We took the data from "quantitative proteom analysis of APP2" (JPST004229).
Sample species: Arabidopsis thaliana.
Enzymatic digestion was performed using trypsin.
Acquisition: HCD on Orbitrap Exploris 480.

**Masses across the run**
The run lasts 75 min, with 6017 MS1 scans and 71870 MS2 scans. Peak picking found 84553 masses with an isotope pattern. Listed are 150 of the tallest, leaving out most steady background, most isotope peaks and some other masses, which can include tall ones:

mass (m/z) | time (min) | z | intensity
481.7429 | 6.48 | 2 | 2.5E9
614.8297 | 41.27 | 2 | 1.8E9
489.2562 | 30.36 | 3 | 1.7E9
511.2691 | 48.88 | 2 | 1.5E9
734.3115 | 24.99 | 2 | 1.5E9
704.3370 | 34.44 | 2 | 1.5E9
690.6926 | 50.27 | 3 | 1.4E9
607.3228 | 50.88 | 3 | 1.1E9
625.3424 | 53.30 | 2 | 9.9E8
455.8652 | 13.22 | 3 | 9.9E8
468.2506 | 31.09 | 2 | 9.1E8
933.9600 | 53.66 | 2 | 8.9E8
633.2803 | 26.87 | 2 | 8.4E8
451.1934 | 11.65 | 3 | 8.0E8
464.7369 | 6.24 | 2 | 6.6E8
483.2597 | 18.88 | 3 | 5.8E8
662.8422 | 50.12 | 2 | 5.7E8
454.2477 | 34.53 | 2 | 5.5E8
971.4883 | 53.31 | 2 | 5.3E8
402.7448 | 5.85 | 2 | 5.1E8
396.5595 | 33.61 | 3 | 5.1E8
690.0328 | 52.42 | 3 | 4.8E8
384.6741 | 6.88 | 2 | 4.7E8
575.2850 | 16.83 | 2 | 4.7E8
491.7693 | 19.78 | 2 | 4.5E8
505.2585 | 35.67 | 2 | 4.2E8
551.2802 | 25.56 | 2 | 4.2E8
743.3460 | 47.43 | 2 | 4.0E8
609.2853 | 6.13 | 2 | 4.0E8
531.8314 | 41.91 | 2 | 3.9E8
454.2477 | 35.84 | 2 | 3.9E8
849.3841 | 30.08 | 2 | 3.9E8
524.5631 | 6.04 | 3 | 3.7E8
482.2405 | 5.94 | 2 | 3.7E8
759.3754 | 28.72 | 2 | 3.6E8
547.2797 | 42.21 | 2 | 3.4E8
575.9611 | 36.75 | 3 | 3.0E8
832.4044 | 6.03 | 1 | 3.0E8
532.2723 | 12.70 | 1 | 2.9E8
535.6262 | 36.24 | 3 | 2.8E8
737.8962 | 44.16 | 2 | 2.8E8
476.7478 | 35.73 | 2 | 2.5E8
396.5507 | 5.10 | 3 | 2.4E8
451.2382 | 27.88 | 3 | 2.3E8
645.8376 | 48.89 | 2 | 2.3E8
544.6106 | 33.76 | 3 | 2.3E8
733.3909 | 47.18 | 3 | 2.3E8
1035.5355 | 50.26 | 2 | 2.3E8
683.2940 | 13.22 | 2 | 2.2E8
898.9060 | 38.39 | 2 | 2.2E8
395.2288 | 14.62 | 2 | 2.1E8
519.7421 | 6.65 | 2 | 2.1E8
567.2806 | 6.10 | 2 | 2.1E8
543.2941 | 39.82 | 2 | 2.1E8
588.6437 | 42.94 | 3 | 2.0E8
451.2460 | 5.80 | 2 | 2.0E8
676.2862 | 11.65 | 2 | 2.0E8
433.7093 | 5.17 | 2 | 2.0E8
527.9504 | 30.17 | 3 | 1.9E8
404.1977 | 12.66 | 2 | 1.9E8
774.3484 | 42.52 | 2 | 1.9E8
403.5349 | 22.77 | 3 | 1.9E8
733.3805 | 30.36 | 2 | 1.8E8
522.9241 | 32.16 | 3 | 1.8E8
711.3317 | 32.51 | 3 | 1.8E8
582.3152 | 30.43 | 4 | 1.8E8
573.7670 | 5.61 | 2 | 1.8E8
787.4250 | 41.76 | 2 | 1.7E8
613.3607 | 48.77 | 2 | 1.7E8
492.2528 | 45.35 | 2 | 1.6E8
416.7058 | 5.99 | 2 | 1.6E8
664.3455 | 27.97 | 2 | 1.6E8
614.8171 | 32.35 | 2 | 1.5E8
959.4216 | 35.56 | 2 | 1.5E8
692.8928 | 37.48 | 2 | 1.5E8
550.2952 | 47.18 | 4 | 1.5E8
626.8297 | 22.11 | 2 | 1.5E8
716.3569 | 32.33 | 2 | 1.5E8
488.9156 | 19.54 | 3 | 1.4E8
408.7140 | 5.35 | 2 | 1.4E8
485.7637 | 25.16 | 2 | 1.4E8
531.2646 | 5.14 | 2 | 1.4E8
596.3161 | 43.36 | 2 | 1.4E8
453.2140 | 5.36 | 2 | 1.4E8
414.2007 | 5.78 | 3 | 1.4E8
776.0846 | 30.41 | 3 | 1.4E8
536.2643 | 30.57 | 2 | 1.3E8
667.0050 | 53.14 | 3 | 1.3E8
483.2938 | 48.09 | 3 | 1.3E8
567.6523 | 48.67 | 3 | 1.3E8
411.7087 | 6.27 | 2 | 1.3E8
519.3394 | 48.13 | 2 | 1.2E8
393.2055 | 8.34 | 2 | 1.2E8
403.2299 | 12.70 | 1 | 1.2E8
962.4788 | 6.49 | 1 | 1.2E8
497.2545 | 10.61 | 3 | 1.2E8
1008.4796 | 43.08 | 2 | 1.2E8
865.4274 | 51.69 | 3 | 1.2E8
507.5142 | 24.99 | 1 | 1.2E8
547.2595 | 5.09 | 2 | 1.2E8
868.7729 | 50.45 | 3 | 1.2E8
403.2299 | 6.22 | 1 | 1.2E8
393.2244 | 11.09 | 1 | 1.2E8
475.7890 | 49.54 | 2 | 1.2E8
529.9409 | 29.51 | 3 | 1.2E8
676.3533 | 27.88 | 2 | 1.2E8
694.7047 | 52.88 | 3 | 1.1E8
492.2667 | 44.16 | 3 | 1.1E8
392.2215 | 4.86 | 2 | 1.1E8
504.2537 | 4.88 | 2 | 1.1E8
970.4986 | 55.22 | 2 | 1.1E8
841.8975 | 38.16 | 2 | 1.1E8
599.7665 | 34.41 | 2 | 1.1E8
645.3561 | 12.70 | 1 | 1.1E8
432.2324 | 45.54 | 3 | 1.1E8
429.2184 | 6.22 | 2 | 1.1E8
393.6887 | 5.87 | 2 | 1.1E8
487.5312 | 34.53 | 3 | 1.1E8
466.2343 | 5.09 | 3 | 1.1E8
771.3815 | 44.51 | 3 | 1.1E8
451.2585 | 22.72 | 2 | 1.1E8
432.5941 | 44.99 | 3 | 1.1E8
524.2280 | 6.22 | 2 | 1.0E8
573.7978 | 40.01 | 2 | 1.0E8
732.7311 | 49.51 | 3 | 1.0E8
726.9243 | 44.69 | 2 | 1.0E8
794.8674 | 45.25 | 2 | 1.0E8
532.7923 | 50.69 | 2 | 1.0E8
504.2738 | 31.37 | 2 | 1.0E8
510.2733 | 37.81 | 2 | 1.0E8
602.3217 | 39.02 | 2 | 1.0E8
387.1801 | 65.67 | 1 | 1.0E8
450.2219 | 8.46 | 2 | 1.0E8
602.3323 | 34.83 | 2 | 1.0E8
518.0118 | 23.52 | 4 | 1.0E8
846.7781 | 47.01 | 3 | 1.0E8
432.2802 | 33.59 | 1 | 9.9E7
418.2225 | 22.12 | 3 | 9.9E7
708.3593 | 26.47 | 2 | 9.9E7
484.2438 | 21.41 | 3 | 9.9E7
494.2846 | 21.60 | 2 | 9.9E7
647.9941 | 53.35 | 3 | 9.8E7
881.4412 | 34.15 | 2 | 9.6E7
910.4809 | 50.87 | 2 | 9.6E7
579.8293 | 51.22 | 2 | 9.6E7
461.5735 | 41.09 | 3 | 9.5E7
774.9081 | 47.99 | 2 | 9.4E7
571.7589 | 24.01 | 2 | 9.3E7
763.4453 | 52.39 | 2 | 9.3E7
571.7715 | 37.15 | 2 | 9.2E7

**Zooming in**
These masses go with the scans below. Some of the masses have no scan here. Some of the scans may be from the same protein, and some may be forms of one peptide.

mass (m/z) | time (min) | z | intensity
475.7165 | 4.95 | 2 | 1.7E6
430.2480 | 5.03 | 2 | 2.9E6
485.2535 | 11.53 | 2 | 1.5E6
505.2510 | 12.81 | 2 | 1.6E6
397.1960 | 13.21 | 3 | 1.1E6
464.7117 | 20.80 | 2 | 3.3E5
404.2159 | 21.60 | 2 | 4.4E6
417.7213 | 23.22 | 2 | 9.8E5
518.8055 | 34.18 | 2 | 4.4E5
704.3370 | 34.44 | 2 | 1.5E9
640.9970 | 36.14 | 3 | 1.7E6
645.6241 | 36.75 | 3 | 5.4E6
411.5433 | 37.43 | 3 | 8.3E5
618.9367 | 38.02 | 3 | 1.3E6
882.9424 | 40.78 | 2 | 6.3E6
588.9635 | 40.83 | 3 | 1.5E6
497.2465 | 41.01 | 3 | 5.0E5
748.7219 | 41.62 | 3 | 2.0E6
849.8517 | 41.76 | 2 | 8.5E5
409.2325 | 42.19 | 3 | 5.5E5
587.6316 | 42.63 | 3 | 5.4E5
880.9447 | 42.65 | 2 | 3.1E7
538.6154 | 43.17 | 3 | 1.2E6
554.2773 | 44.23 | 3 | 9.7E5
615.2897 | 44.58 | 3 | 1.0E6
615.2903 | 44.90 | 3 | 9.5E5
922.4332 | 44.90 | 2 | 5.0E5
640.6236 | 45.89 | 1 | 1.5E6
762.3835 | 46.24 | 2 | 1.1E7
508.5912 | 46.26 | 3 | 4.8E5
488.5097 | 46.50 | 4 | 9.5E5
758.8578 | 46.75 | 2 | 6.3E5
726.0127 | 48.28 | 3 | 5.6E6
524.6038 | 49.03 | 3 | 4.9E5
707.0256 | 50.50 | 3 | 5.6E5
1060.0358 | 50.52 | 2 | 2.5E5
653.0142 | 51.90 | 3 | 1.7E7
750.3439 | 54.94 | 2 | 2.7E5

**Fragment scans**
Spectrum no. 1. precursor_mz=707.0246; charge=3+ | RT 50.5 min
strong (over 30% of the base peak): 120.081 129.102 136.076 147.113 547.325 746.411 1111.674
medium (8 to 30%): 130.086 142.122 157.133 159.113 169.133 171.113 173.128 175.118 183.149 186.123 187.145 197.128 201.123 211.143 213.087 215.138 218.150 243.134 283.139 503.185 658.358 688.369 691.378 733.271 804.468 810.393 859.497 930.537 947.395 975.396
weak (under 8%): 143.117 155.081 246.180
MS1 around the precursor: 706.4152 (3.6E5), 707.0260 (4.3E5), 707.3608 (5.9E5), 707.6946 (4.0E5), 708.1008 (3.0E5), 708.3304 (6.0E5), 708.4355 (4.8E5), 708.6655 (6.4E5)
Ions assigned: 147.113 [y1 +K] | 246.180 [y2 +V] | 197.128 [y3 2+ +F] | 547.325 [y5 +PG] | 746.411 [y7 +AQ] | 859.497 [y8 +I] | 930.537 [y9 +A] | 215.138 [b2 +LT] | 947.395 [b8] | 129.102 [y1-H2O] | 130.086 [y1-NH3] | 658.358 [y6-NH3] | 187.145 [a2] | 283.139 [internal QPG] | 733.271 [internal PEEM(+15.99)TE] | 120.081 [Imm-F]
Candidates:
1. LTPEEM(+15.99)TELEAIAQPGFVK (99%)

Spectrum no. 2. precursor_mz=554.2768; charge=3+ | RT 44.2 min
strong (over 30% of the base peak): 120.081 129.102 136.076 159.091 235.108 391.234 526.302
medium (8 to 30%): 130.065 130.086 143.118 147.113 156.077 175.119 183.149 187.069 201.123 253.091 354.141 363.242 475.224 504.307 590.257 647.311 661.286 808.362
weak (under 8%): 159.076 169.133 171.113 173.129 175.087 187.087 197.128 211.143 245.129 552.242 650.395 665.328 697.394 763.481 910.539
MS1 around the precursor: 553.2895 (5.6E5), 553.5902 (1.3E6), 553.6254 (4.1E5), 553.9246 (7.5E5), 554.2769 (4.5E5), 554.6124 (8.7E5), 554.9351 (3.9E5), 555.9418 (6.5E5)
Ions assigned: 156.077 [y1 +H] | 697.394 [y6] | 235.108 [a2] | 120.081 [Imm-F]
Candidates:
1. DFGEETTALSIVNKH (40%)

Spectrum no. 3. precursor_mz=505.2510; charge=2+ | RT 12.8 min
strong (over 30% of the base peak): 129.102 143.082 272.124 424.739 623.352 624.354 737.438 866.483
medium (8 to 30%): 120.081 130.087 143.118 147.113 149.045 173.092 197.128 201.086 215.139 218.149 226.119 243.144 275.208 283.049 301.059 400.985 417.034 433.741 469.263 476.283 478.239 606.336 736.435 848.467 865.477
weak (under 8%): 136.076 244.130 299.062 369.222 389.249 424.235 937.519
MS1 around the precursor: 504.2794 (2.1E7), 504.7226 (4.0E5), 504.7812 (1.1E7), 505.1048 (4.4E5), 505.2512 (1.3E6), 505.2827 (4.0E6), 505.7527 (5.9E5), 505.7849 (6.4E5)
Ions assigned: 147.113 [y1 +K] | 218.149 [y2 +A] | 129.102 [y1-H2O] | 130.087 [y1-NH3] | 143.118 [a2] | 136.076 [Imm-Y]
Candidates:
1. GIQTYNDAK (90%)
Probable second peptide in the scan: AAEIFSNKK, 2+, precursor 504.28. Ions: 143.082 [b2] | 272.124 [b3] | 275.208 [y2] | 389.249 [y3] | 476.283 [y4] | 623.352 [y5] | 736.435 [y6] | 865.477 [y7]

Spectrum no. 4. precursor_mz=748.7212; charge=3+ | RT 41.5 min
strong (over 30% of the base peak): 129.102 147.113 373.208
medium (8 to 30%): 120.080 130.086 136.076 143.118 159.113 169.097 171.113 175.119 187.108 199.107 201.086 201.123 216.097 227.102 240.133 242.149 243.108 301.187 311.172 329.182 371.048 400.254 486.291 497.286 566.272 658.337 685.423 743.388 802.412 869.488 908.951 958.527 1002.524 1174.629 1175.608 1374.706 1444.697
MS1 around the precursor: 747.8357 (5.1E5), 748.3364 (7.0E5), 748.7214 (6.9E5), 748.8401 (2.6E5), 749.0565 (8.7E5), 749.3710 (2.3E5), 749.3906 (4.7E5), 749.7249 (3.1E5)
Ions assigned: 147.113 [y1 +K] | 373.208 [y3 +PE] | 486.291 [y4 +I] | 958.527 [y8] | 1174.629 [y10 +SE] | 1374.706 [y12 +SL] | 908.951 [y16 2+] | 187.108 [b2 +VS] | 129.102 [y1-H2O] | 130.086 [y1-NH3] | 869.488 [y7-H2O] | 743.388 [y13-NH3 2+] | 169.097 [b2-H2O] | 240.133 [b3-H2O] | 159.113 [a2] | 143.118 [internal GL-CO] | 171.113 [internal GL] | 199.107 [internal PE-CO] | 201.086 [internal AE] | 201.123 [internal SL] | 216.097 [internal QS] | 227.102 [internal PE] | 242.149 [internal AGL] | 243.108 [internal NQ] | 311.172 [internal QSL-H2O] | 329.182 [internal QSL]
Candidates:
1. VSAGLAENQSLSEAWSKIPEK (90%)

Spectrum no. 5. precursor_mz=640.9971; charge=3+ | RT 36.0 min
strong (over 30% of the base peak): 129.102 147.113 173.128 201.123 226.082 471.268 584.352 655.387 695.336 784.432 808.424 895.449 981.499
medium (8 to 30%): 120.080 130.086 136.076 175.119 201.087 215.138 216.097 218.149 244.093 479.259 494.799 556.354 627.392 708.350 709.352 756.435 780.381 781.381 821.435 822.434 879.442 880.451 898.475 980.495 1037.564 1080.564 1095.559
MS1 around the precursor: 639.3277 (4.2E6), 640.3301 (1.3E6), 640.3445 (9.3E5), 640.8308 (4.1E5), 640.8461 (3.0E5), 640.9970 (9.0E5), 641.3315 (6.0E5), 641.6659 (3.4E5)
Ions assigned: 147.113 [y1 +K] | 218.149 [y2 +A] | 479.259 [y4 +AW(+3.99)] | 695.336 [y6 +SE] | 808.424 [y7 +L] | 895.449 [y8 +S] | 471.268 [b5] | 584.352 [b6 +L] | 655.387 [b7 +A] | 784.432 [b8 +E] | 898.475 [b9 +N] | 129.102 [y1-H2O] | 130.086 [y1-NH3] | 201.123 [y2-NH3] | 781.381 [y15-NH3 2+] | 120.080 [b2-NH3 2+] | 1095.559 [b11-H2O] | 556.354 [a6] | 627.392 [a7] | 756.435 [a8] | 201.087 [internal AE] | 216.097 [internal QS] | 226.082 [internal EN-H2O] | 244.093 [internal EN]
Candidates:
1. RVSAGLAENQSLSEAW(+3.99)AK (85%)

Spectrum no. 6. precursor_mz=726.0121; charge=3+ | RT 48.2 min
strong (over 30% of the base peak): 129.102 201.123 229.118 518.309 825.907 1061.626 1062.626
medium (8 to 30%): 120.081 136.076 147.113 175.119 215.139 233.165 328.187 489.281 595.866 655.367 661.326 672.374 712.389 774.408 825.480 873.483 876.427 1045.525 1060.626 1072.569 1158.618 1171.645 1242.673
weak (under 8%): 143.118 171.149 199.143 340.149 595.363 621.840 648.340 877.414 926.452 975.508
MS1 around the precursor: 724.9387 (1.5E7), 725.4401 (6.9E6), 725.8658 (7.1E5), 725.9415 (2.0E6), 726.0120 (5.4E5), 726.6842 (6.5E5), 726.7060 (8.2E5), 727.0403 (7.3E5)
Ions assigned: 175.119 [y1 +R] | 518.309 [y4 +PVF] | 655.367 [y5 +H] | 328.187 [y5 2+] | 712.389 [y6 +G] | 825.480 [y7 +L] | 1072.569 [y9 +GW(+3.99)] | 1171.645 [y10 +V] | 1242.673 [y11 +A] | 621.840 [y11 2+] | 120.081 [Imm-F]
Candidates:
1. AGSM(+15.99)DNGDGIAVGW(+3.99)LGHPVFR (40%)

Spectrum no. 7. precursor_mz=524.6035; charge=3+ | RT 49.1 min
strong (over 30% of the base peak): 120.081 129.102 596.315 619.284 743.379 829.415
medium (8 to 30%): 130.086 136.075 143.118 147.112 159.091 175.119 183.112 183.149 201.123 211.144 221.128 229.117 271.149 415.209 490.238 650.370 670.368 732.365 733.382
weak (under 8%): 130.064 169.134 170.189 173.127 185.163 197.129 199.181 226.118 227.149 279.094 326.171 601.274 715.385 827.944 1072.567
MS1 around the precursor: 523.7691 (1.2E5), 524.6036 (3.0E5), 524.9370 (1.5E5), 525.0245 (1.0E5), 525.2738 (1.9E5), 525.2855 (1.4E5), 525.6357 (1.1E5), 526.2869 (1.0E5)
Ions assigned: 175.119 [y1 +R] | 490.238 [y3 +WE] | 619.284 [y4 +E] | 732.365 [y5 +I] | 829.415 [y6 +P] | 415.209 [y6 2+] | 271.149 [b2 +RN] | 596.315 [b5 +PLD] | 743.379 [b6 +F] | 601.274 [y4-H2O] | 715.385 [a6] | 183.149 [internal PL-CO] | 201.123 [internal LD-CO] | 211.144 [internal PL] | 229.117 [internal LD] | 326.171 [internal PLD] | 120.081 [Imm-F] | 159.091 [Imm-W]
Candidates:
1. RNPLDFPIEWER (99%)

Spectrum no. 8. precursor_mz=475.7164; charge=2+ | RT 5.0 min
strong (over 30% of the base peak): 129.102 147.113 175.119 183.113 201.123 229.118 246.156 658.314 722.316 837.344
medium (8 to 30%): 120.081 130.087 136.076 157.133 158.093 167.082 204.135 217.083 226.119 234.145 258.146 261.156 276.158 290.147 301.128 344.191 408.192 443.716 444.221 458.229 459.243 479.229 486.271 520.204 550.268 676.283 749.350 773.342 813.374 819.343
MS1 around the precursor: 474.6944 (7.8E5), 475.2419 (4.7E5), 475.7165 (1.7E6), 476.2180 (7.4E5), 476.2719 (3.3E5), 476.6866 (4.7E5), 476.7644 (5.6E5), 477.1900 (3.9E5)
Ions assigned: 147.113 [y1 +K] | 261.156 [y2 +N] | 408.192 [y3 +M(+15.99)] | 479.229 [y4 +A] | 550.268 [y5 +A] | 722.316 [y7 +GD] | 837.344 [y8 +D] | 229.118 [b2 +LD] | 129.102 [y1-H2O] | 130.087 [y1-NH3] | 344.191 [y3-CH4SO] | 486.271 [y5-CH4SO] | 658.314 [y7-CH4SO] | 773.342 [y8-CH4SO] | 201.123 [a2] | 258.146 [a3] | 443.716 [parent-CH4SO 2+] | 444.221 [parent-CH4SO 2+ 13C]
Candidates:
1. LDGDAAM(+15.99)NK (99%)

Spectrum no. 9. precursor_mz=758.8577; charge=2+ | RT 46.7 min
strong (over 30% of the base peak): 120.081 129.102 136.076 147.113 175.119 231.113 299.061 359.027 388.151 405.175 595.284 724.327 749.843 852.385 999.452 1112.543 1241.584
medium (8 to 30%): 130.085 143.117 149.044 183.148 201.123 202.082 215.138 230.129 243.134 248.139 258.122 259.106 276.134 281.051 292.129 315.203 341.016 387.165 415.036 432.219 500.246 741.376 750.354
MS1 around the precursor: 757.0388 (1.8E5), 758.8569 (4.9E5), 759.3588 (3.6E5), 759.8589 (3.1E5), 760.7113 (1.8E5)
Ions assigned: 175.119 [y1 +R] | 432.219 [y3 +QE] | 595.284 [y4 +Y] | 724.327 [y5 +E] | 852.385 [y6 +Q] | 999.452 [y7 +F] | 1112.543 [y8 +L] | 1241.584 [y9 +E] | 276.134 [b2 +QF] | 405.175 [b3 +E] | 258.122 [b2-H2O] | 259.106 [b2-NH3] | 387.165 [b3-H2O] | 388.151 [b3-NH3] | 500.246 [b4-H2O] | 248.139 [a2] | 749.843 [parent-H2O 2+] | 215.138 [internal EL-CO] | 243.134 [internal EL] | 292.129 [internal YQ] | 120.081 [Imm-F] | 136.076 [Imm-Y]
Candidates:
1. QFELFQEYQER (99%)

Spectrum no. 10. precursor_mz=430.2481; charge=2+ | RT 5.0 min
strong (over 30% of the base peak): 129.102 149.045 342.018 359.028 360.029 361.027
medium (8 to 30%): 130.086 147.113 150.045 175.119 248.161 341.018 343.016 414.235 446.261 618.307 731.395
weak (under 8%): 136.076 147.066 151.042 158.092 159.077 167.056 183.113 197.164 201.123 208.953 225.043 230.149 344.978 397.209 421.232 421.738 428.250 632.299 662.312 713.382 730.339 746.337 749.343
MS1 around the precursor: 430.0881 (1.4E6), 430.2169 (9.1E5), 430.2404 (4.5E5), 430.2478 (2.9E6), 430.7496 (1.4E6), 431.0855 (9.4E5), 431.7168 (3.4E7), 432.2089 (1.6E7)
Ions assigned: 147.113 [y1 +K] | 248.161 [y2 +T] | 446.261 [y4 +PT] | 618.307 [y6 +GD] | 731.395 [y7 +L] | 414.235 [b4] | 713.382 [b7 +PTT] | 129.102 [y1-H2O] | 130.086 [y1-NH3] | 230.149 [y2-H2O] | 428.250 [y4-H2O] | 397.209 [b4-NH3] | 421.738 [parent-NH3 2+]
Candidates:
1. KLGDPTTK (99%)

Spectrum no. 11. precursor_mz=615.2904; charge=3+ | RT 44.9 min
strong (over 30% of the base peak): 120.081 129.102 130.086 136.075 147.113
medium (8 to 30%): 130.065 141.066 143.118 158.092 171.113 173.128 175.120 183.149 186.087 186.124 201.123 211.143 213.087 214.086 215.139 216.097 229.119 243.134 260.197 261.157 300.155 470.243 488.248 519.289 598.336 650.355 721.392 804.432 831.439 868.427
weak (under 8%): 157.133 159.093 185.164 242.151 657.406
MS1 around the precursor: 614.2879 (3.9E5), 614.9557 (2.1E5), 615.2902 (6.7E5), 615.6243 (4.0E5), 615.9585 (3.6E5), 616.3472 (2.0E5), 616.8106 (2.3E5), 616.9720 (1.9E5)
Ions assigned: 147.113 [y1 +K] | 260.197 [y2 +I] | 650.355 [y6] | 721.392 [y7 +A] | 868.427 [y8 +M(+15.99)] | 186.087 [b2 +NA] | 129.102 [y1-H2O] | 130.086 [y1-NH3] | 804.432 [y8-CH4SO] | 158.092 [a2] | 120.081 [Imm-F]
Candidates:
1. NATNVEEAFM(+15.99)AM(+15.99)TAAIK (90%)

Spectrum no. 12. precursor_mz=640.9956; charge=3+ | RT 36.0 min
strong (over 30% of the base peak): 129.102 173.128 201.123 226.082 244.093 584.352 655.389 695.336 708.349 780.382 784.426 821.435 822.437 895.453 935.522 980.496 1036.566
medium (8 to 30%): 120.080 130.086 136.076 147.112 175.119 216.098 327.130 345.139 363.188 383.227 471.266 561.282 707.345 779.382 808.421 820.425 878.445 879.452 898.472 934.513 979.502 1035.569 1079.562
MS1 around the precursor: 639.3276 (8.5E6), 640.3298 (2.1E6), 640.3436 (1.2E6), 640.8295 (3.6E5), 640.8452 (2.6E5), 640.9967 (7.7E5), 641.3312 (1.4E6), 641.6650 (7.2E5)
The same precursor as scan 5 and at about the same time. The peaks in common include that scan's b6, b7, b8, b9, y1, y6, y7 and y8.
Ions assigned: 147.112 [y1 +K] | 695.336 [y6] | 808.421 [y7 +L] | 895.453 [y8 +S] | 471.266 [b5] | 584.352 [b6 +L] | 655.389 [b7 +A] | 784.426 [b8 +E] | 898.472 [b9 +N] | 129.102 [y1-H2O] | 130.086 [y1-NH3] | 201.123 [y2-NH3] | 120.080 [b2-NH3 2+] | 216.098 [internal SAG]
Candidates:
1. RVSAGLAENQSLSEAW(+3.99)AK (85%)

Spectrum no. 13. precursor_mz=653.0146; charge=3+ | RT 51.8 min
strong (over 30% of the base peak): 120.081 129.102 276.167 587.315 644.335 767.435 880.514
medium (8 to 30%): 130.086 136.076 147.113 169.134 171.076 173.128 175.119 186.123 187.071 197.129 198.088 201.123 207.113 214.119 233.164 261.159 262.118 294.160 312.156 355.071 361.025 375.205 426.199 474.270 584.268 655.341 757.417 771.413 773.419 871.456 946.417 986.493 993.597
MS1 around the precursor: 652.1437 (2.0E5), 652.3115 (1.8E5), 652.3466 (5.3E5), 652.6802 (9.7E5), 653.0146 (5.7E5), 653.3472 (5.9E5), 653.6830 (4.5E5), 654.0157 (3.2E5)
Ions assigned: 147.113 [y1 +K] | 767.435 [y6] | 880.514 [y7 +L] | 993.597 [y8 +L] | 771.413 [y13 2+] | 129.102 [y1-H2O] | 130.086 [y1-NH3] | 198.088 [b2-H2O] | 584.268 [b6-H2O] | 946.417 [b9-H2O] | 120.081 [Imm-F] | 136.076 [Imm-Y]
Candidates:
1. QSSLGEFSQLLISEYKK (90%)

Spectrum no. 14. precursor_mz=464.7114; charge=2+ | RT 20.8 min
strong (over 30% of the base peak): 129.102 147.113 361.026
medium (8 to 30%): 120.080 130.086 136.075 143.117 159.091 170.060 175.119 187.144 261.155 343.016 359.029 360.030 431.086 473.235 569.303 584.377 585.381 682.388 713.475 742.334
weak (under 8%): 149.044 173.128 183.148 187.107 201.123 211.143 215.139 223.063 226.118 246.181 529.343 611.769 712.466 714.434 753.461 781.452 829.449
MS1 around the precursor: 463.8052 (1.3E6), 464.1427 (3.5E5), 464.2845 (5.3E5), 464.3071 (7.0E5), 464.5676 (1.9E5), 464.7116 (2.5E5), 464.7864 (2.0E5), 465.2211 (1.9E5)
Ions assigned: 147.113 [y1 +K] | 261.155 [y2 +N] | 473.235 [y4 +PD] | 742.334 [y7 +PGD] | 129.102 [y1-H2O] | 130.086 [y1-NH3] | 159.091 [Imm-W]
Candidates:
1. WPGDPDNK (80%)

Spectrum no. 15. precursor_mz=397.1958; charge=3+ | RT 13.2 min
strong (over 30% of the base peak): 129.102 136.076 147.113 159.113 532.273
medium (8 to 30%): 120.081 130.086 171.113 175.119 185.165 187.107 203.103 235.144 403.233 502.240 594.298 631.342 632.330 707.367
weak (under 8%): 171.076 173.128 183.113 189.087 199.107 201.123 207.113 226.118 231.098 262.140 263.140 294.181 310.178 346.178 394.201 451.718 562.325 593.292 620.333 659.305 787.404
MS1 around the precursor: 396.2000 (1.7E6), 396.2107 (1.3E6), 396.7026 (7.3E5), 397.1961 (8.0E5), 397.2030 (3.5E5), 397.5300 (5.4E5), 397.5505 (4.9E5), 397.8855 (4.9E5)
Ions assigned: 147.113 [y1 +K] | 310.178 [y2 +Y] | 659.305 [y5 +EGY] | 787.404 [y6 +K] | 394.201 [y6 2+] | 451.718 [y7 2+ +D] | 502.240 [y8 2+ +T] | 187.107 [b2 +SV] | 129.102 [y1-H2O] | 130.086 [y1-NH3] | 159.113 [a2] | 173.128 [internal VT-CO] | 183.113 [internal VT-H2O] | 201.123 [internal VT] | 136.076 [Imm-Y]
Candidates:
1. SVTDKEGYYK (99%)

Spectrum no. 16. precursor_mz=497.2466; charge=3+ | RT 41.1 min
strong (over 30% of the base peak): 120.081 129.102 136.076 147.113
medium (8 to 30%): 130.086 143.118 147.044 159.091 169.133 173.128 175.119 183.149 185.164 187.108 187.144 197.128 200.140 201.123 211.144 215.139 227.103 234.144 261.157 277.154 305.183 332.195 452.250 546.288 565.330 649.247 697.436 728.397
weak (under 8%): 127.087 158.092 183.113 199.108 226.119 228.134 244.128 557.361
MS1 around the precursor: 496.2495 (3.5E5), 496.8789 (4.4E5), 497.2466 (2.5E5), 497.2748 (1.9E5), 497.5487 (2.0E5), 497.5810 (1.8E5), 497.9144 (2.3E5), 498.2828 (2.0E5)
Ions assigned: 147.113 [y1 +K] | 234.144 [y2 +S] | 305.183 [y3 +A] | 452.250 [y4 +F] | 565.330 [y5 +L] | 728.397 [y6 +Y] | 649.247 [b5] | 129.102 [y1-H2O] | 130.086 [y1-NH3] | 261.157 [internal LF] | 277.154 [internal LY] | 332.195 [internal LFA] | 120.081 [Imm-F] | 136.076 [Imm-Y]
Candidates:
1. KEDM(+15.99)ELYLFASK (98%)

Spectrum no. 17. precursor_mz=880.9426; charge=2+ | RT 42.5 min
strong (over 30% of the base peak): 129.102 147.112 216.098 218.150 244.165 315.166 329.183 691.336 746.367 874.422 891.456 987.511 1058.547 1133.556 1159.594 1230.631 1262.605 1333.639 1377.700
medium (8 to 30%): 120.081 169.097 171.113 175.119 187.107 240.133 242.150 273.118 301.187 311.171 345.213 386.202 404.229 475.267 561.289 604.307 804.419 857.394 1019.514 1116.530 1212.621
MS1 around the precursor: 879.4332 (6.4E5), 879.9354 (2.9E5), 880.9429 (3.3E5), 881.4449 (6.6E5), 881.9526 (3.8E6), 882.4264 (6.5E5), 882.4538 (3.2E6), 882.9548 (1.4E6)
Ions assigned: 147.112 [y1 +K] | 218.150 [y2 +A] | 404.229 [y3 +W] | 475.267 [y4 +A] | 604.307 [y5 +E] | 691.336 [y6 +S] | 804.419 [y7 +L] | 891.456 [y8 +S] | 1019.514 [y9 +Q] | 1133.556 [y10 +N] | 1262.605 [y11 +E] | 1333.639 [y12 +A] | 187.107 [b2 +VS] | 315.166 [b4 +AG] | 129.102 [y1-H2O] | 874.422 [y8-NH3] | 1116.530 [y10-NH3] | 169.097 [b2-H2O] | 240.133 [b3-H2O] | 171.113 [internal GL] | 216.098 [internal QS] | 242.150 [internal AGL] | 311.171 [internal QSL-H2O] | 329.183 [internal QSL]
Candidates:
1. VSAGLAENQSLSEAWAK (99%)

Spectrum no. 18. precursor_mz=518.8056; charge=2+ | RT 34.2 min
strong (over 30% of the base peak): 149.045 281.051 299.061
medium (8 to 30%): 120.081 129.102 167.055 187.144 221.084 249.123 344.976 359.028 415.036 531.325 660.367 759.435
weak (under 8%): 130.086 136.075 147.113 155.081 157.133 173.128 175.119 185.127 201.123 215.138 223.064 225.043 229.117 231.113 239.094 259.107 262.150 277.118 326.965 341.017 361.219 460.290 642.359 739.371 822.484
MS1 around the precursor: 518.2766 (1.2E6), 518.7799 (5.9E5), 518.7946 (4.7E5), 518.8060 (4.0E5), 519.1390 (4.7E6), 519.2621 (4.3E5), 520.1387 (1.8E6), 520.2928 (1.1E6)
Ions assigned: 147.113 [y1 +K] | 822.484 [y7] | 215.138 [b2 +TL] | 129.102 [y1-H2O] | 130.086 [y1-NH3] | 187.144 [a2] | 136.075 [Imm-Y]
Candidates:
1. TLVVQYSVK (90%)
Probable second peptide in the scan: EFVEAVVSR, 2+, precursor 518.28. Ions: 175.119 [y1] | 262.150 [y2] | 277.118 [b2] | 361.219 [y3] | 460.290 [y4] | 531.325 [y5] | 660.367 [y6] | 759.435 [y7]

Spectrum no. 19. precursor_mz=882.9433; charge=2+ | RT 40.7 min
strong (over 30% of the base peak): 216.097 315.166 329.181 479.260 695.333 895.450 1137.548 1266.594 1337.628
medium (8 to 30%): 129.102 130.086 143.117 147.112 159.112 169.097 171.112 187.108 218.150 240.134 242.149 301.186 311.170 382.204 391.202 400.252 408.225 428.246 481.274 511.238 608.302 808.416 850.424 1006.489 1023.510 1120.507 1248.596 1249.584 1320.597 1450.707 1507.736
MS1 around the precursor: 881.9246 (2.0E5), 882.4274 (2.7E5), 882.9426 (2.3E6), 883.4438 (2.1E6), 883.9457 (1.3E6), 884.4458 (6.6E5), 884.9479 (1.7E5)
Compared with scan 17, the neutral mass is about 4.00 Da heavier. Recurring here: scan 17's b2, b4, y1 and y2. Shifted by that mass: that scan's y3 to 408.225, y4 to 479.260, y5 to 608.302, y6 to 695.333, y7 to 808.416.
Ions assigned: 147.112 [y1 +K] | 218.150 [y2 +A] | 408.225 [y3 +W(+3.99)] | 479.260 [y4 +A] | 608.302 [y5 +E] | 695.333 [y6 +S] | 808.416 [y7 +L] | 895.450 [y8 +S] | 1023.510 [y9 +Q] | 1137.548 [y10 +N] | 1266.594 [y11 +E] | 1337.628 [y12 +A] | 1450.707 [y13 +L] | 1507.736 [y14 +G] | 187.108 [b2 +VS] | 315.166 [b4 +AG] | 428.246 [b5 +L] | 129.102 [y1-H2O] | 130.086 [y1-NH3] | 1006.489 [y9-NH3] | 1320.597 [y12-NH3] | 169.097 [b2-H2O] | 240.134 [b3-H2O] | 481.274 [b6-H2O] | 159.112 [a2] | 400.252 [a5] | 143.117 [internal GL-CO] | 171.112 [internal GL] | 216.097 [internal QS] | 242.149 [internal AGL] | 311.170 [internal QSL-H2O] | 329.181 [internal QSL]
Candidates:
1. VSAGLAENQSLSEAW(+3.99)AK (90%)

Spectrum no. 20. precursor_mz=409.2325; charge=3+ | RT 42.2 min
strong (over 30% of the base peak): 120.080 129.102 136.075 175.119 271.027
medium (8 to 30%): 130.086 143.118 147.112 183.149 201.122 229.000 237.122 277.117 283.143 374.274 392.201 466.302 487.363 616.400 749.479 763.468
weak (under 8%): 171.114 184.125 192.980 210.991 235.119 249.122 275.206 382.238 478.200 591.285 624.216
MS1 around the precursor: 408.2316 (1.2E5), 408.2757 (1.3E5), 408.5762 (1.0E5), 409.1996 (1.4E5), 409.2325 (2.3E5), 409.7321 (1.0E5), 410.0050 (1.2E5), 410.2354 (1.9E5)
Ions assigned: 147.112 [y1 +K] | 275.206 [y2 +K] | 374.274 [y3 +V] | 487.363 [y4 +I] | 616.400 [y5 +E] | 763.468 [y6 +F] | 382.238 [y6 2+] | 129.102 [y1-H2O] | 130.086 [y1-NH3] | 143.118 [internal GL-CO] | 171.114 [internal GL] | 249.122 [internal FE-CO] | 277.117 [internal FE] | 120.080 [Imm-F] | 136.075 [Imm-Y]
Candidates:
1. EGLYFEIVKK (99%)

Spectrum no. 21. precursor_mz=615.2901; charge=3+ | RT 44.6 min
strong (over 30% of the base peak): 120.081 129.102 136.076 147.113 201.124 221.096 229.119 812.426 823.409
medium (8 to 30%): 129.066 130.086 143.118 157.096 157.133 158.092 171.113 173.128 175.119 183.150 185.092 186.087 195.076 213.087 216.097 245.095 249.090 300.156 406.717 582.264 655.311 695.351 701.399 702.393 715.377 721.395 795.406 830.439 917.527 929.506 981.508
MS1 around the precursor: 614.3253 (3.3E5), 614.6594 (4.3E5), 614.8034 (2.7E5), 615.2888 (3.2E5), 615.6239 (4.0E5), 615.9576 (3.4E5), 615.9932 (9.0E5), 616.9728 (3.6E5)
The same precursor as scan 11 and at about the same time. Shared peaks include scan 11's b2, y1 and y7.
Ions assigned: 147.113 [y1 +K] | 721.395 [y7] | 186.087 [b2 +NA] | 129.102 [y1-H2O] | 130.086 [y1-NH3] | 158.092 [a2] | 120.081 [Imm-F]
Candidates:
1. NATNVEEAFM(+15.99)AM(+15.99)TAAIK (60%)

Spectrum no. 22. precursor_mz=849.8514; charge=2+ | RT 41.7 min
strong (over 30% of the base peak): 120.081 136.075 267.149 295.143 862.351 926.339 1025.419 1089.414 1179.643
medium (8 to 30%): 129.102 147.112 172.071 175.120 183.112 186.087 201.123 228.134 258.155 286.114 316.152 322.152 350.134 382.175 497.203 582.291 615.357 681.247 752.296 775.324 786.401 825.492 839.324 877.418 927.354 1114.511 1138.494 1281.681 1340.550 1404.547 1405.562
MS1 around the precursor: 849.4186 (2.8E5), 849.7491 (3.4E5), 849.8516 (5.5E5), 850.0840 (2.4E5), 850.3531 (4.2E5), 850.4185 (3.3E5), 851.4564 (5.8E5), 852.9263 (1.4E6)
Ions assigned: 175.120 [y1 +R] | 322.152 [y2 +M(+15.99)] | 681.247 [y5 +DED] | 752.296 [y6 +A] | 839.324 [y7 +S] | 926.339 [y8 +S] | 1089.414 [y9 +Y] | 1404.547 [y12 +SDI] | 295.143 [b2 +FF] | 382.175 [b3 +S] | 497.203 [b4 +D] | 258.155 [y2-CH4SO] | 775.324 [y7-CH4SO] | 862.351 [y8-CH4SO] | 1025.419 [y9-CH4SO] | 1138.494 [y10-CH4SO] | 1340.550 [y12-CH4SO] | 267.149 [a2] | 316.152 [internal SDI] | 350.134 [internal FSD] | 120.081 [Imm-F] | 136.075 [Imm-Y] | 1405.562 [y12 13C]
Candidates:
1. FFSDIYSSADEDM(+15.99)R (99%)

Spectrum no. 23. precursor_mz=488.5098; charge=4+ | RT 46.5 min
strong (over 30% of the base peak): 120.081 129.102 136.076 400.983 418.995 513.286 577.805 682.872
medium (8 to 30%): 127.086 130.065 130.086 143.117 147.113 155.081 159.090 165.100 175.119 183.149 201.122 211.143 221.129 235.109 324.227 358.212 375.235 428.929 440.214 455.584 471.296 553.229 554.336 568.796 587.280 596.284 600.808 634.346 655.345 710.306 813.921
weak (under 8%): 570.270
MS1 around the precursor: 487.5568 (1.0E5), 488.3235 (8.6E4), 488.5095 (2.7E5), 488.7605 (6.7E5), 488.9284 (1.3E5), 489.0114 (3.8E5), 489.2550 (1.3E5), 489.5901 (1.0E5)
Ions assigned: 175.119 [y1 +R] | 165.100 [y3 2+ +PG] | 554.336 [y5 +PK] | 513.286 [y8 2+ +WER] | 577.805 [y9 2+ +E] | 634.346 [y10 2+ +I] | 682.872 [y11 2+ +P] | 455.584 [y11 3+] | 813.921 [y13 2+ +DF] | 440.214 [b4] | 587.280 [b5 +F] | 568.796 [y9-H2O 2+] | 127.086 [internal PG-CO] | 155.081 [internal PG] | 183.149 [internal PL-CO] | 211.143 [internal PL] | 358.212 [internal FPI] | 120.081 [Imm-F] | 159.090 [Imm-W]
Candidates:
1. NPLDFPIEWERPKPGR (99%)

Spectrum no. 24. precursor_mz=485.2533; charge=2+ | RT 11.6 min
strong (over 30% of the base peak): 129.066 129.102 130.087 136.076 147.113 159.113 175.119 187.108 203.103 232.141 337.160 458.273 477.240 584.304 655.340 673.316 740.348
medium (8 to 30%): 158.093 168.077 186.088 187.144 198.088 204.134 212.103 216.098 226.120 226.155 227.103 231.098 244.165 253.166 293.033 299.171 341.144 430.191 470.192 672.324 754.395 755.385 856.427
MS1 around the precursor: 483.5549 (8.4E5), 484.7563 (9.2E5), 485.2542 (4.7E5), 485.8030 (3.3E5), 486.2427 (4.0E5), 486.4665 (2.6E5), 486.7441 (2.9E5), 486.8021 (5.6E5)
Ions assigned: 147.113 [y1 +K] | 244.165 [y2 +P] | 584.304 [y5 +PNE] | 655.340 [y6 +A] | 129.066 [b2 +GA] | 216.098 [b3 +S] | 129.102 [y1-H2O] | 130.087 [y1-NH3] | 226.155 [y2-H2O] | 198.088 [b3-H2O] | 341.144 [internal PNE]
Candidates:
1. GASVAPNEPK (99%)

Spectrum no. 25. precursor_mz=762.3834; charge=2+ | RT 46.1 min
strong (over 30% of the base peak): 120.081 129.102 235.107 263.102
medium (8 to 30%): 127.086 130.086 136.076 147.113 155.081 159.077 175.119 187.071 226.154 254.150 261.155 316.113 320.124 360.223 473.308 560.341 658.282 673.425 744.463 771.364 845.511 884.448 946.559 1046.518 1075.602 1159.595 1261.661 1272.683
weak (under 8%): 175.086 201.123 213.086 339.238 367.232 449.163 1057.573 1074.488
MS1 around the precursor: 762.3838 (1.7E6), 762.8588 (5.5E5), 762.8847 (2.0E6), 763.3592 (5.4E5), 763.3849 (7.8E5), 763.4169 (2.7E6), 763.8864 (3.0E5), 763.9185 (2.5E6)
Ions assigned: 147.113 [y1 +K] | 261.155 [y2 +N] | 360.223 [y3 +V] | 473.308 [y4 +I] | 560.341 [y5 +S] | 673.425 [y6 +L] | 744.463 [y7 +A] | 845.511 [y8 +T] | 946.559 [y9 +T] | 1075.602 [y10 +E] | 1261.661 [y12 +GE] | 263.102 [b2 +DF] | 320.124 [b3 +G] | 449.163 [b4 +E] | 129.102 [y1-H2O] | 130.086 [y1-NH3] | 235.107 [a2] | 159.077 [internal GE-CO] | 187.071 [internal GE] | 201.123 [internal LS] | 316.113 [internal GEE] | 120.081 [Imm-F]
Candidates:
1. DFGEETTALSIVNK (99%)

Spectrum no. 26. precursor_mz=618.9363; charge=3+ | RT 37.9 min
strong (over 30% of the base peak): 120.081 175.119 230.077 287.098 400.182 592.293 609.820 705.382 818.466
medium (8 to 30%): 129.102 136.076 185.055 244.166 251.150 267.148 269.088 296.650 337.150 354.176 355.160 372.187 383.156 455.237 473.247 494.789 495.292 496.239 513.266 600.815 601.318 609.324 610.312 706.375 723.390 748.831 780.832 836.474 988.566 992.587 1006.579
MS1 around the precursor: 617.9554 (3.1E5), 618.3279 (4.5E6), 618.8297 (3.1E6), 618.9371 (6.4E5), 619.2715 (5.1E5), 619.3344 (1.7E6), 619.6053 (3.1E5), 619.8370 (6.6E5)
Ions assigned: 175.119 [y1 +R] | 780.832 [y13 2+] | 748.831 [y13-CH4SO 2+] | 267.148 [a2] | 354.176 [a3] | 120.081 [Imm-F] | 136.076 [Imm-Y]
Candidates:
1. FFSDIYSSADEDM(+15.99)RR (60%)

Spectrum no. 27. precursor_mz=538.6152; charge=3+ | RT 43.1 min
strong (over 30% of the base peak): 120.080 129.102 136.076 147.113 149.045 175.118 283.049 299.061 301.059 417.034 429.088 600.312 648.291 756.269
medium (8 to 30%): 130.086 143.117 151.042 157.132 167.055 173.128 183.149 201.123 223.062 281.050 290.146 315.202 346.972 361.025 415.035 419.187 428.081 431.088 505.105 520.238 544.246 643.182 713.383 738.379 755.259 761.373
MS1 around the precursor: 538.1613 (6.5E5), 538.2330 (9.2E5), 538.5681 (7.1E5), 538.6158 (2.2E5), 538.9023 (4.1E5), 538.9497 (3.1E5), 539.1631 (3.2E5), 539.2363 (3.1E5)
Ions assigned: 147.113 [y1 +K] | 315.202 [y3 +PA] | 600.312 [y6 +GNN] | 713.383 [y7 +I] | 738.379 [b6] | 129.102 [y1-H2O] | 130.086 [y1-NH3] | 201.123 [y2-NH3] | 120.080 [Imm-F] | 136.076 [Imm-Y]
Candidates:
1. KLAFYDYIGNNPAK (90%)

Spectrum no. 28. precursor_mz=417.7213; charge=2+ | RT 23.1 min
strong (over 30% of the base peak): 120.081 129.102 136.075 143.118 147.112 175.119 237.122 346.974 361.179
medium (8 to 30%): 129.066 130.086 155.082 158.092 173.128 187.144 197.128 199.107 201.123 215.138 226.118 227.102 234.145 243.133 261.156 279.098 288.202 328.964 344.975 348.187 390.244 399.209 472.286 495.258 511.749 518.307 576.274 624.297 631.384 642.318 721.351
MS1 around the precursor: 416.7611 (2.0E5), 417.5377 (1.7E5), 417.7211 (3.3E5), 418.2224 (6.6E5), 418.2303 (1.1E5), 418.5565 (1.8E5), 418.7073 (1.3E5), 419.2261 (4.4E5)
Ions assigned: 147.112 [y1 +K] | 261.156 [y2 +N] | 348.187 [y3 +S] | 495.258 [y4 +F] | 624.297 [y5 +E] | 721.351 [y6 +P] | 361.179 [y6 2+] | 129.102 [y1-H2O] | 130.086 [y1-NH3] | 120.081 [Imm-F]
Candidates:
1. IPEFSNK (99%)

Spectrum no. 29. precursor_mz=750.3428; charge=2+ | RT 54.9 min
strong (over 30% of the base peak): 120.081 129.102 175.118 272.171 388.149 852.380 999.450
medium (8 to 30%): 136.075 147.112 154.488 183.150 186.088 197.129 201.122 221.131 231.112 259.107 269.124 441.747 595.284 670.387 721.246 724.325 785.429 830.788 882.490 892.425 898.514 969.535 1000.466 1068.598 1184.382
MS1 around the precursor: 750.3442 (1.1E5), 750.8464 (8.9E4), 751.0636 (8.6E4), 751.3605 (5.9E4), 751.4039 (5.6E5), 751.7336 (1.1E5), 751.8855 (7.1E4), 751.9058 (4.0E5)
Against scan 9, this peptide measures about 17.03 Da lighter. Recurring here: that scan's y1, y4, y5, y6 and y7. Shifted by that mass: that scan's b2 to 259.107, b3 to 388.149.
Ions assigned: 175.118 [y1 +R] | 595.284 [y4 +YQE] | 724.325 [y5 +E] | 852.380 [y6 +Q] | 999.450 [y7 +F] | 259.107 [b2 +(-17.03)-QF] | 388.149 [b3 +E] | 231.112 [a2] | 120.081 [Imm-F] | 136.075 [Imm-Y]
Candidates:
1. (-17.03)-QFELFQEYQER (99%)

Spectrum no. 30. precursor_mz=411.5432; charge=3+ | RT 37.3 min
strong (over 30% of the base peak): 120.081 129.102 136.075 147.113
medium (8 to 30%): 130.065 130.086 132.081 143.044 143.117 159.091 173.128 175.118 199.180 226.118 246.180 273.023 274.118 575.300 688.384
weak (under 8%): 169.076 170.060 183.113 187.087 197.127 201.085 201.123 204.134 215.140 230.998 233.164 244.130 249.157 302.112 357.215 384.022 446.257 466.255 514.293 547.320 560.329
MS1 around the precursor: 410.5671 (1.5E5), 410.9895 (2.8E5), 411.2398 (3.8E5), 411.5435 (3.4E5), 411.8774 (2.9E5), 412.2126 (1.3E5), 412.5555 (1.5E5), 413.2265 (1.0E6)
Ions assigned: 147.113 [y1 +K] | 246.180 [y2 +V] | 446.257 [y4 +AE] | 575.300 [y5 +E] | 688.384 [y6 +L] | 466.255 [y8 2+ +DK] | 302.112 [b2 +DW] | 129.102 [y1-H2O] | 130.086 [y1-NH3] | 357.215 [y3-H2O] | 274.118 [a2] | 159.091 [Imm-W]
Candidates:
1. DWDKLEAEVK (99%)

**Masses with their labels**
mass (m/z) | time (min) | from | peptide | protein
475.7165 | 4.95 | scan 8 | LDGDAAM(+15.99)NK | SGT1B
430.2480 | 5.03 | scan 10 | KLGDPTTK | psbB
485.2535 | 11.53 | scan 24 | GASVAPNEPK | SGT1B
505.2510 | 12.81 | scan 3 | GIQTYNDAK | CRT3
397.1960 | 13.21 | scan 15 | SVTDKEGYYK | hypothetical protein (A0A7G2EWY5)
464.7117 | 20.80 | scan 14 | WPGDPDNK (uncertain) | CRT3, if the peptide is right
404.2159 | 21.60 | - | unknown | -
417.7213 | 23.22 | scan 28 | IPEFSNK | CRT3
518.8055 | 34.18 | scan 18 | TLVVQYSVK | CRT3
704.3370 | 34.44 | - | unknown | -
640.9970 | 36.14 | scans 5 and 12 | RVSAGLAENQSLSEAW(+3.99)AK | psbB
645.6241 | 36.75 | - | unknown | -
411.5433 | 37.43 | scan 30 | DWDKLEAEVK | SGT1B (or a close relative)
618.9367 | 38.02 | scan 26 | FFSDIYSSADEDM(+15.99)RR (uncertain) | SGT1B, if the peptide is right
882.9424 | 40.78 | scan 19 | VSAGLAENQSLSEAW(+3.99)AK | psbB
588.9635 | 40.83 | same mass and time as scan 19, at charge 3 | VSAGLAENQSLSEAW(+3.99)AK | psbB
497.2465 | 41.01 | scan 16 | KEDM(+15.99)ELYLFASK | GAL1
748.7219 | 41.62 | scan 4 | VSAGLAENQSLSEAWSKIPEK | a variant or close relative of psbB
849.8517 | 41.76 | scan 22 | FFSDIYSSADEDM(+15.99)R | SGT1B
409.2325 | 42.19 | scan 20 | EGLYFEIVKK | GGH2
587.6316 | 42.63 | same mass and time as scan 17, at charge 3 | VSAGLAENQSLSEAWAK | psbB
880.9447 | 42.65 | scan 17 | VSAGLAENQSLSEAWAK | psbB
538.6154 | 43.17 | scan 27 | KLAFYDYIGNNPAK | psbB
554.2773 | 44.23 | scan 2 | DFGEETTALSIVNKH (only a guess) | RPS12A, if the peptide is right
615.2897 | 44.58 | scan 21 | NATNVEEAFM(+15.99)AM(+15.99)TAAIK (uncertain) | RABD2B (or a close relative), if the peptide is right
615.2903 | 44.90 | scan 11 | NATNVEEAFM(+15.99)AM(+15.99)TAAIK | RABD2B (or a close relative)
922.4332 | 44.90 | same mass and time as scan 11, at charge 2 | NATNVEEAFM(+15.99)AM(+15.99)TAAIK | RABD2B (or a close relative)
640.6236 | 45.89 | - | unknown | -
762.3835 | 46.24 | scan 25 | DFGEETTALSIVNK | RPS12A
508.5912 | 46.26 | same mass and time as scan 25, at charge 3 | DFGEETTALSIVNK | RPS12A
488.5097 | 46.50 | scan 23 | NPLDFPIEWERPKPGR | hypothetical protein (A0A654FBL9)
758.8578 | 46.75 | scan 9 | QFELFQEYQER | At4g28780
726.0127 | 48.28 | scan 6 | AGSM(+15.99)DNGDGIAVGW(+3.99)LGHPVFR (only a guess) | psbB, if the peptide is right
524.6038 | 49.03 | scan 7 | RNPLDFPIEWER | hypothetical protein (A0A654FBL9)
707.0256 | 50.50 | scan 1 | LTPEEM(+15.99)TELEAIAQPGFVK | At1g60710
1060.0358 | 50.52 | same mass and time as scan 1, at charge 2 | LTPEEM(+15.99)TELEAIAQPGFVK | At1g60710
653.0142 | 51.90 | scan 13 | QSSLGEFSQLLISEYKK | At4g28780
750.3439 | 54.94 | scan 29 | (-17.03)-QFELFQEYQER | At4g28780

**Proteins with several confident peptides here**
- Scans 3, 18 and 28: 3 peptides of Calreticulin-3 (CRT3, O04153). These scans cover residues 74-82, 90-96 and 99-107 of its 424 residues. Scan 14 may belong here too.
- Scans 4, 5, 10, 12, 17, 19 and 27: 5 peptides of Photosystem II CP47 reaction center protein (psbB, P56777) or of its close relatives. Scan 6 may belong here too.
- Scans 7 and 23: 2 peptides of hypothetical protein (AN1_LOCUS13924, A0A654FBL9). These scans cover residues 79-95 of its 149 residues.
- Scans 8, 22, 24 and 30: 4 peptides of Protein SGT1 homolog B (SGT1B, Q9SUT5). These scans cover residues 96-105, 277-286 and 294-316 of its 358 residues. 1 of the peptides could also come from a close relative. Scan 26 may belong here too.
- Scans 9, 13 and 29: 2 peptides of GDSL esterase/lipase At4g28780 (At4g28780, Q9SVU5). These scans cover residues 134-144 and 186-202 of its 367 residues.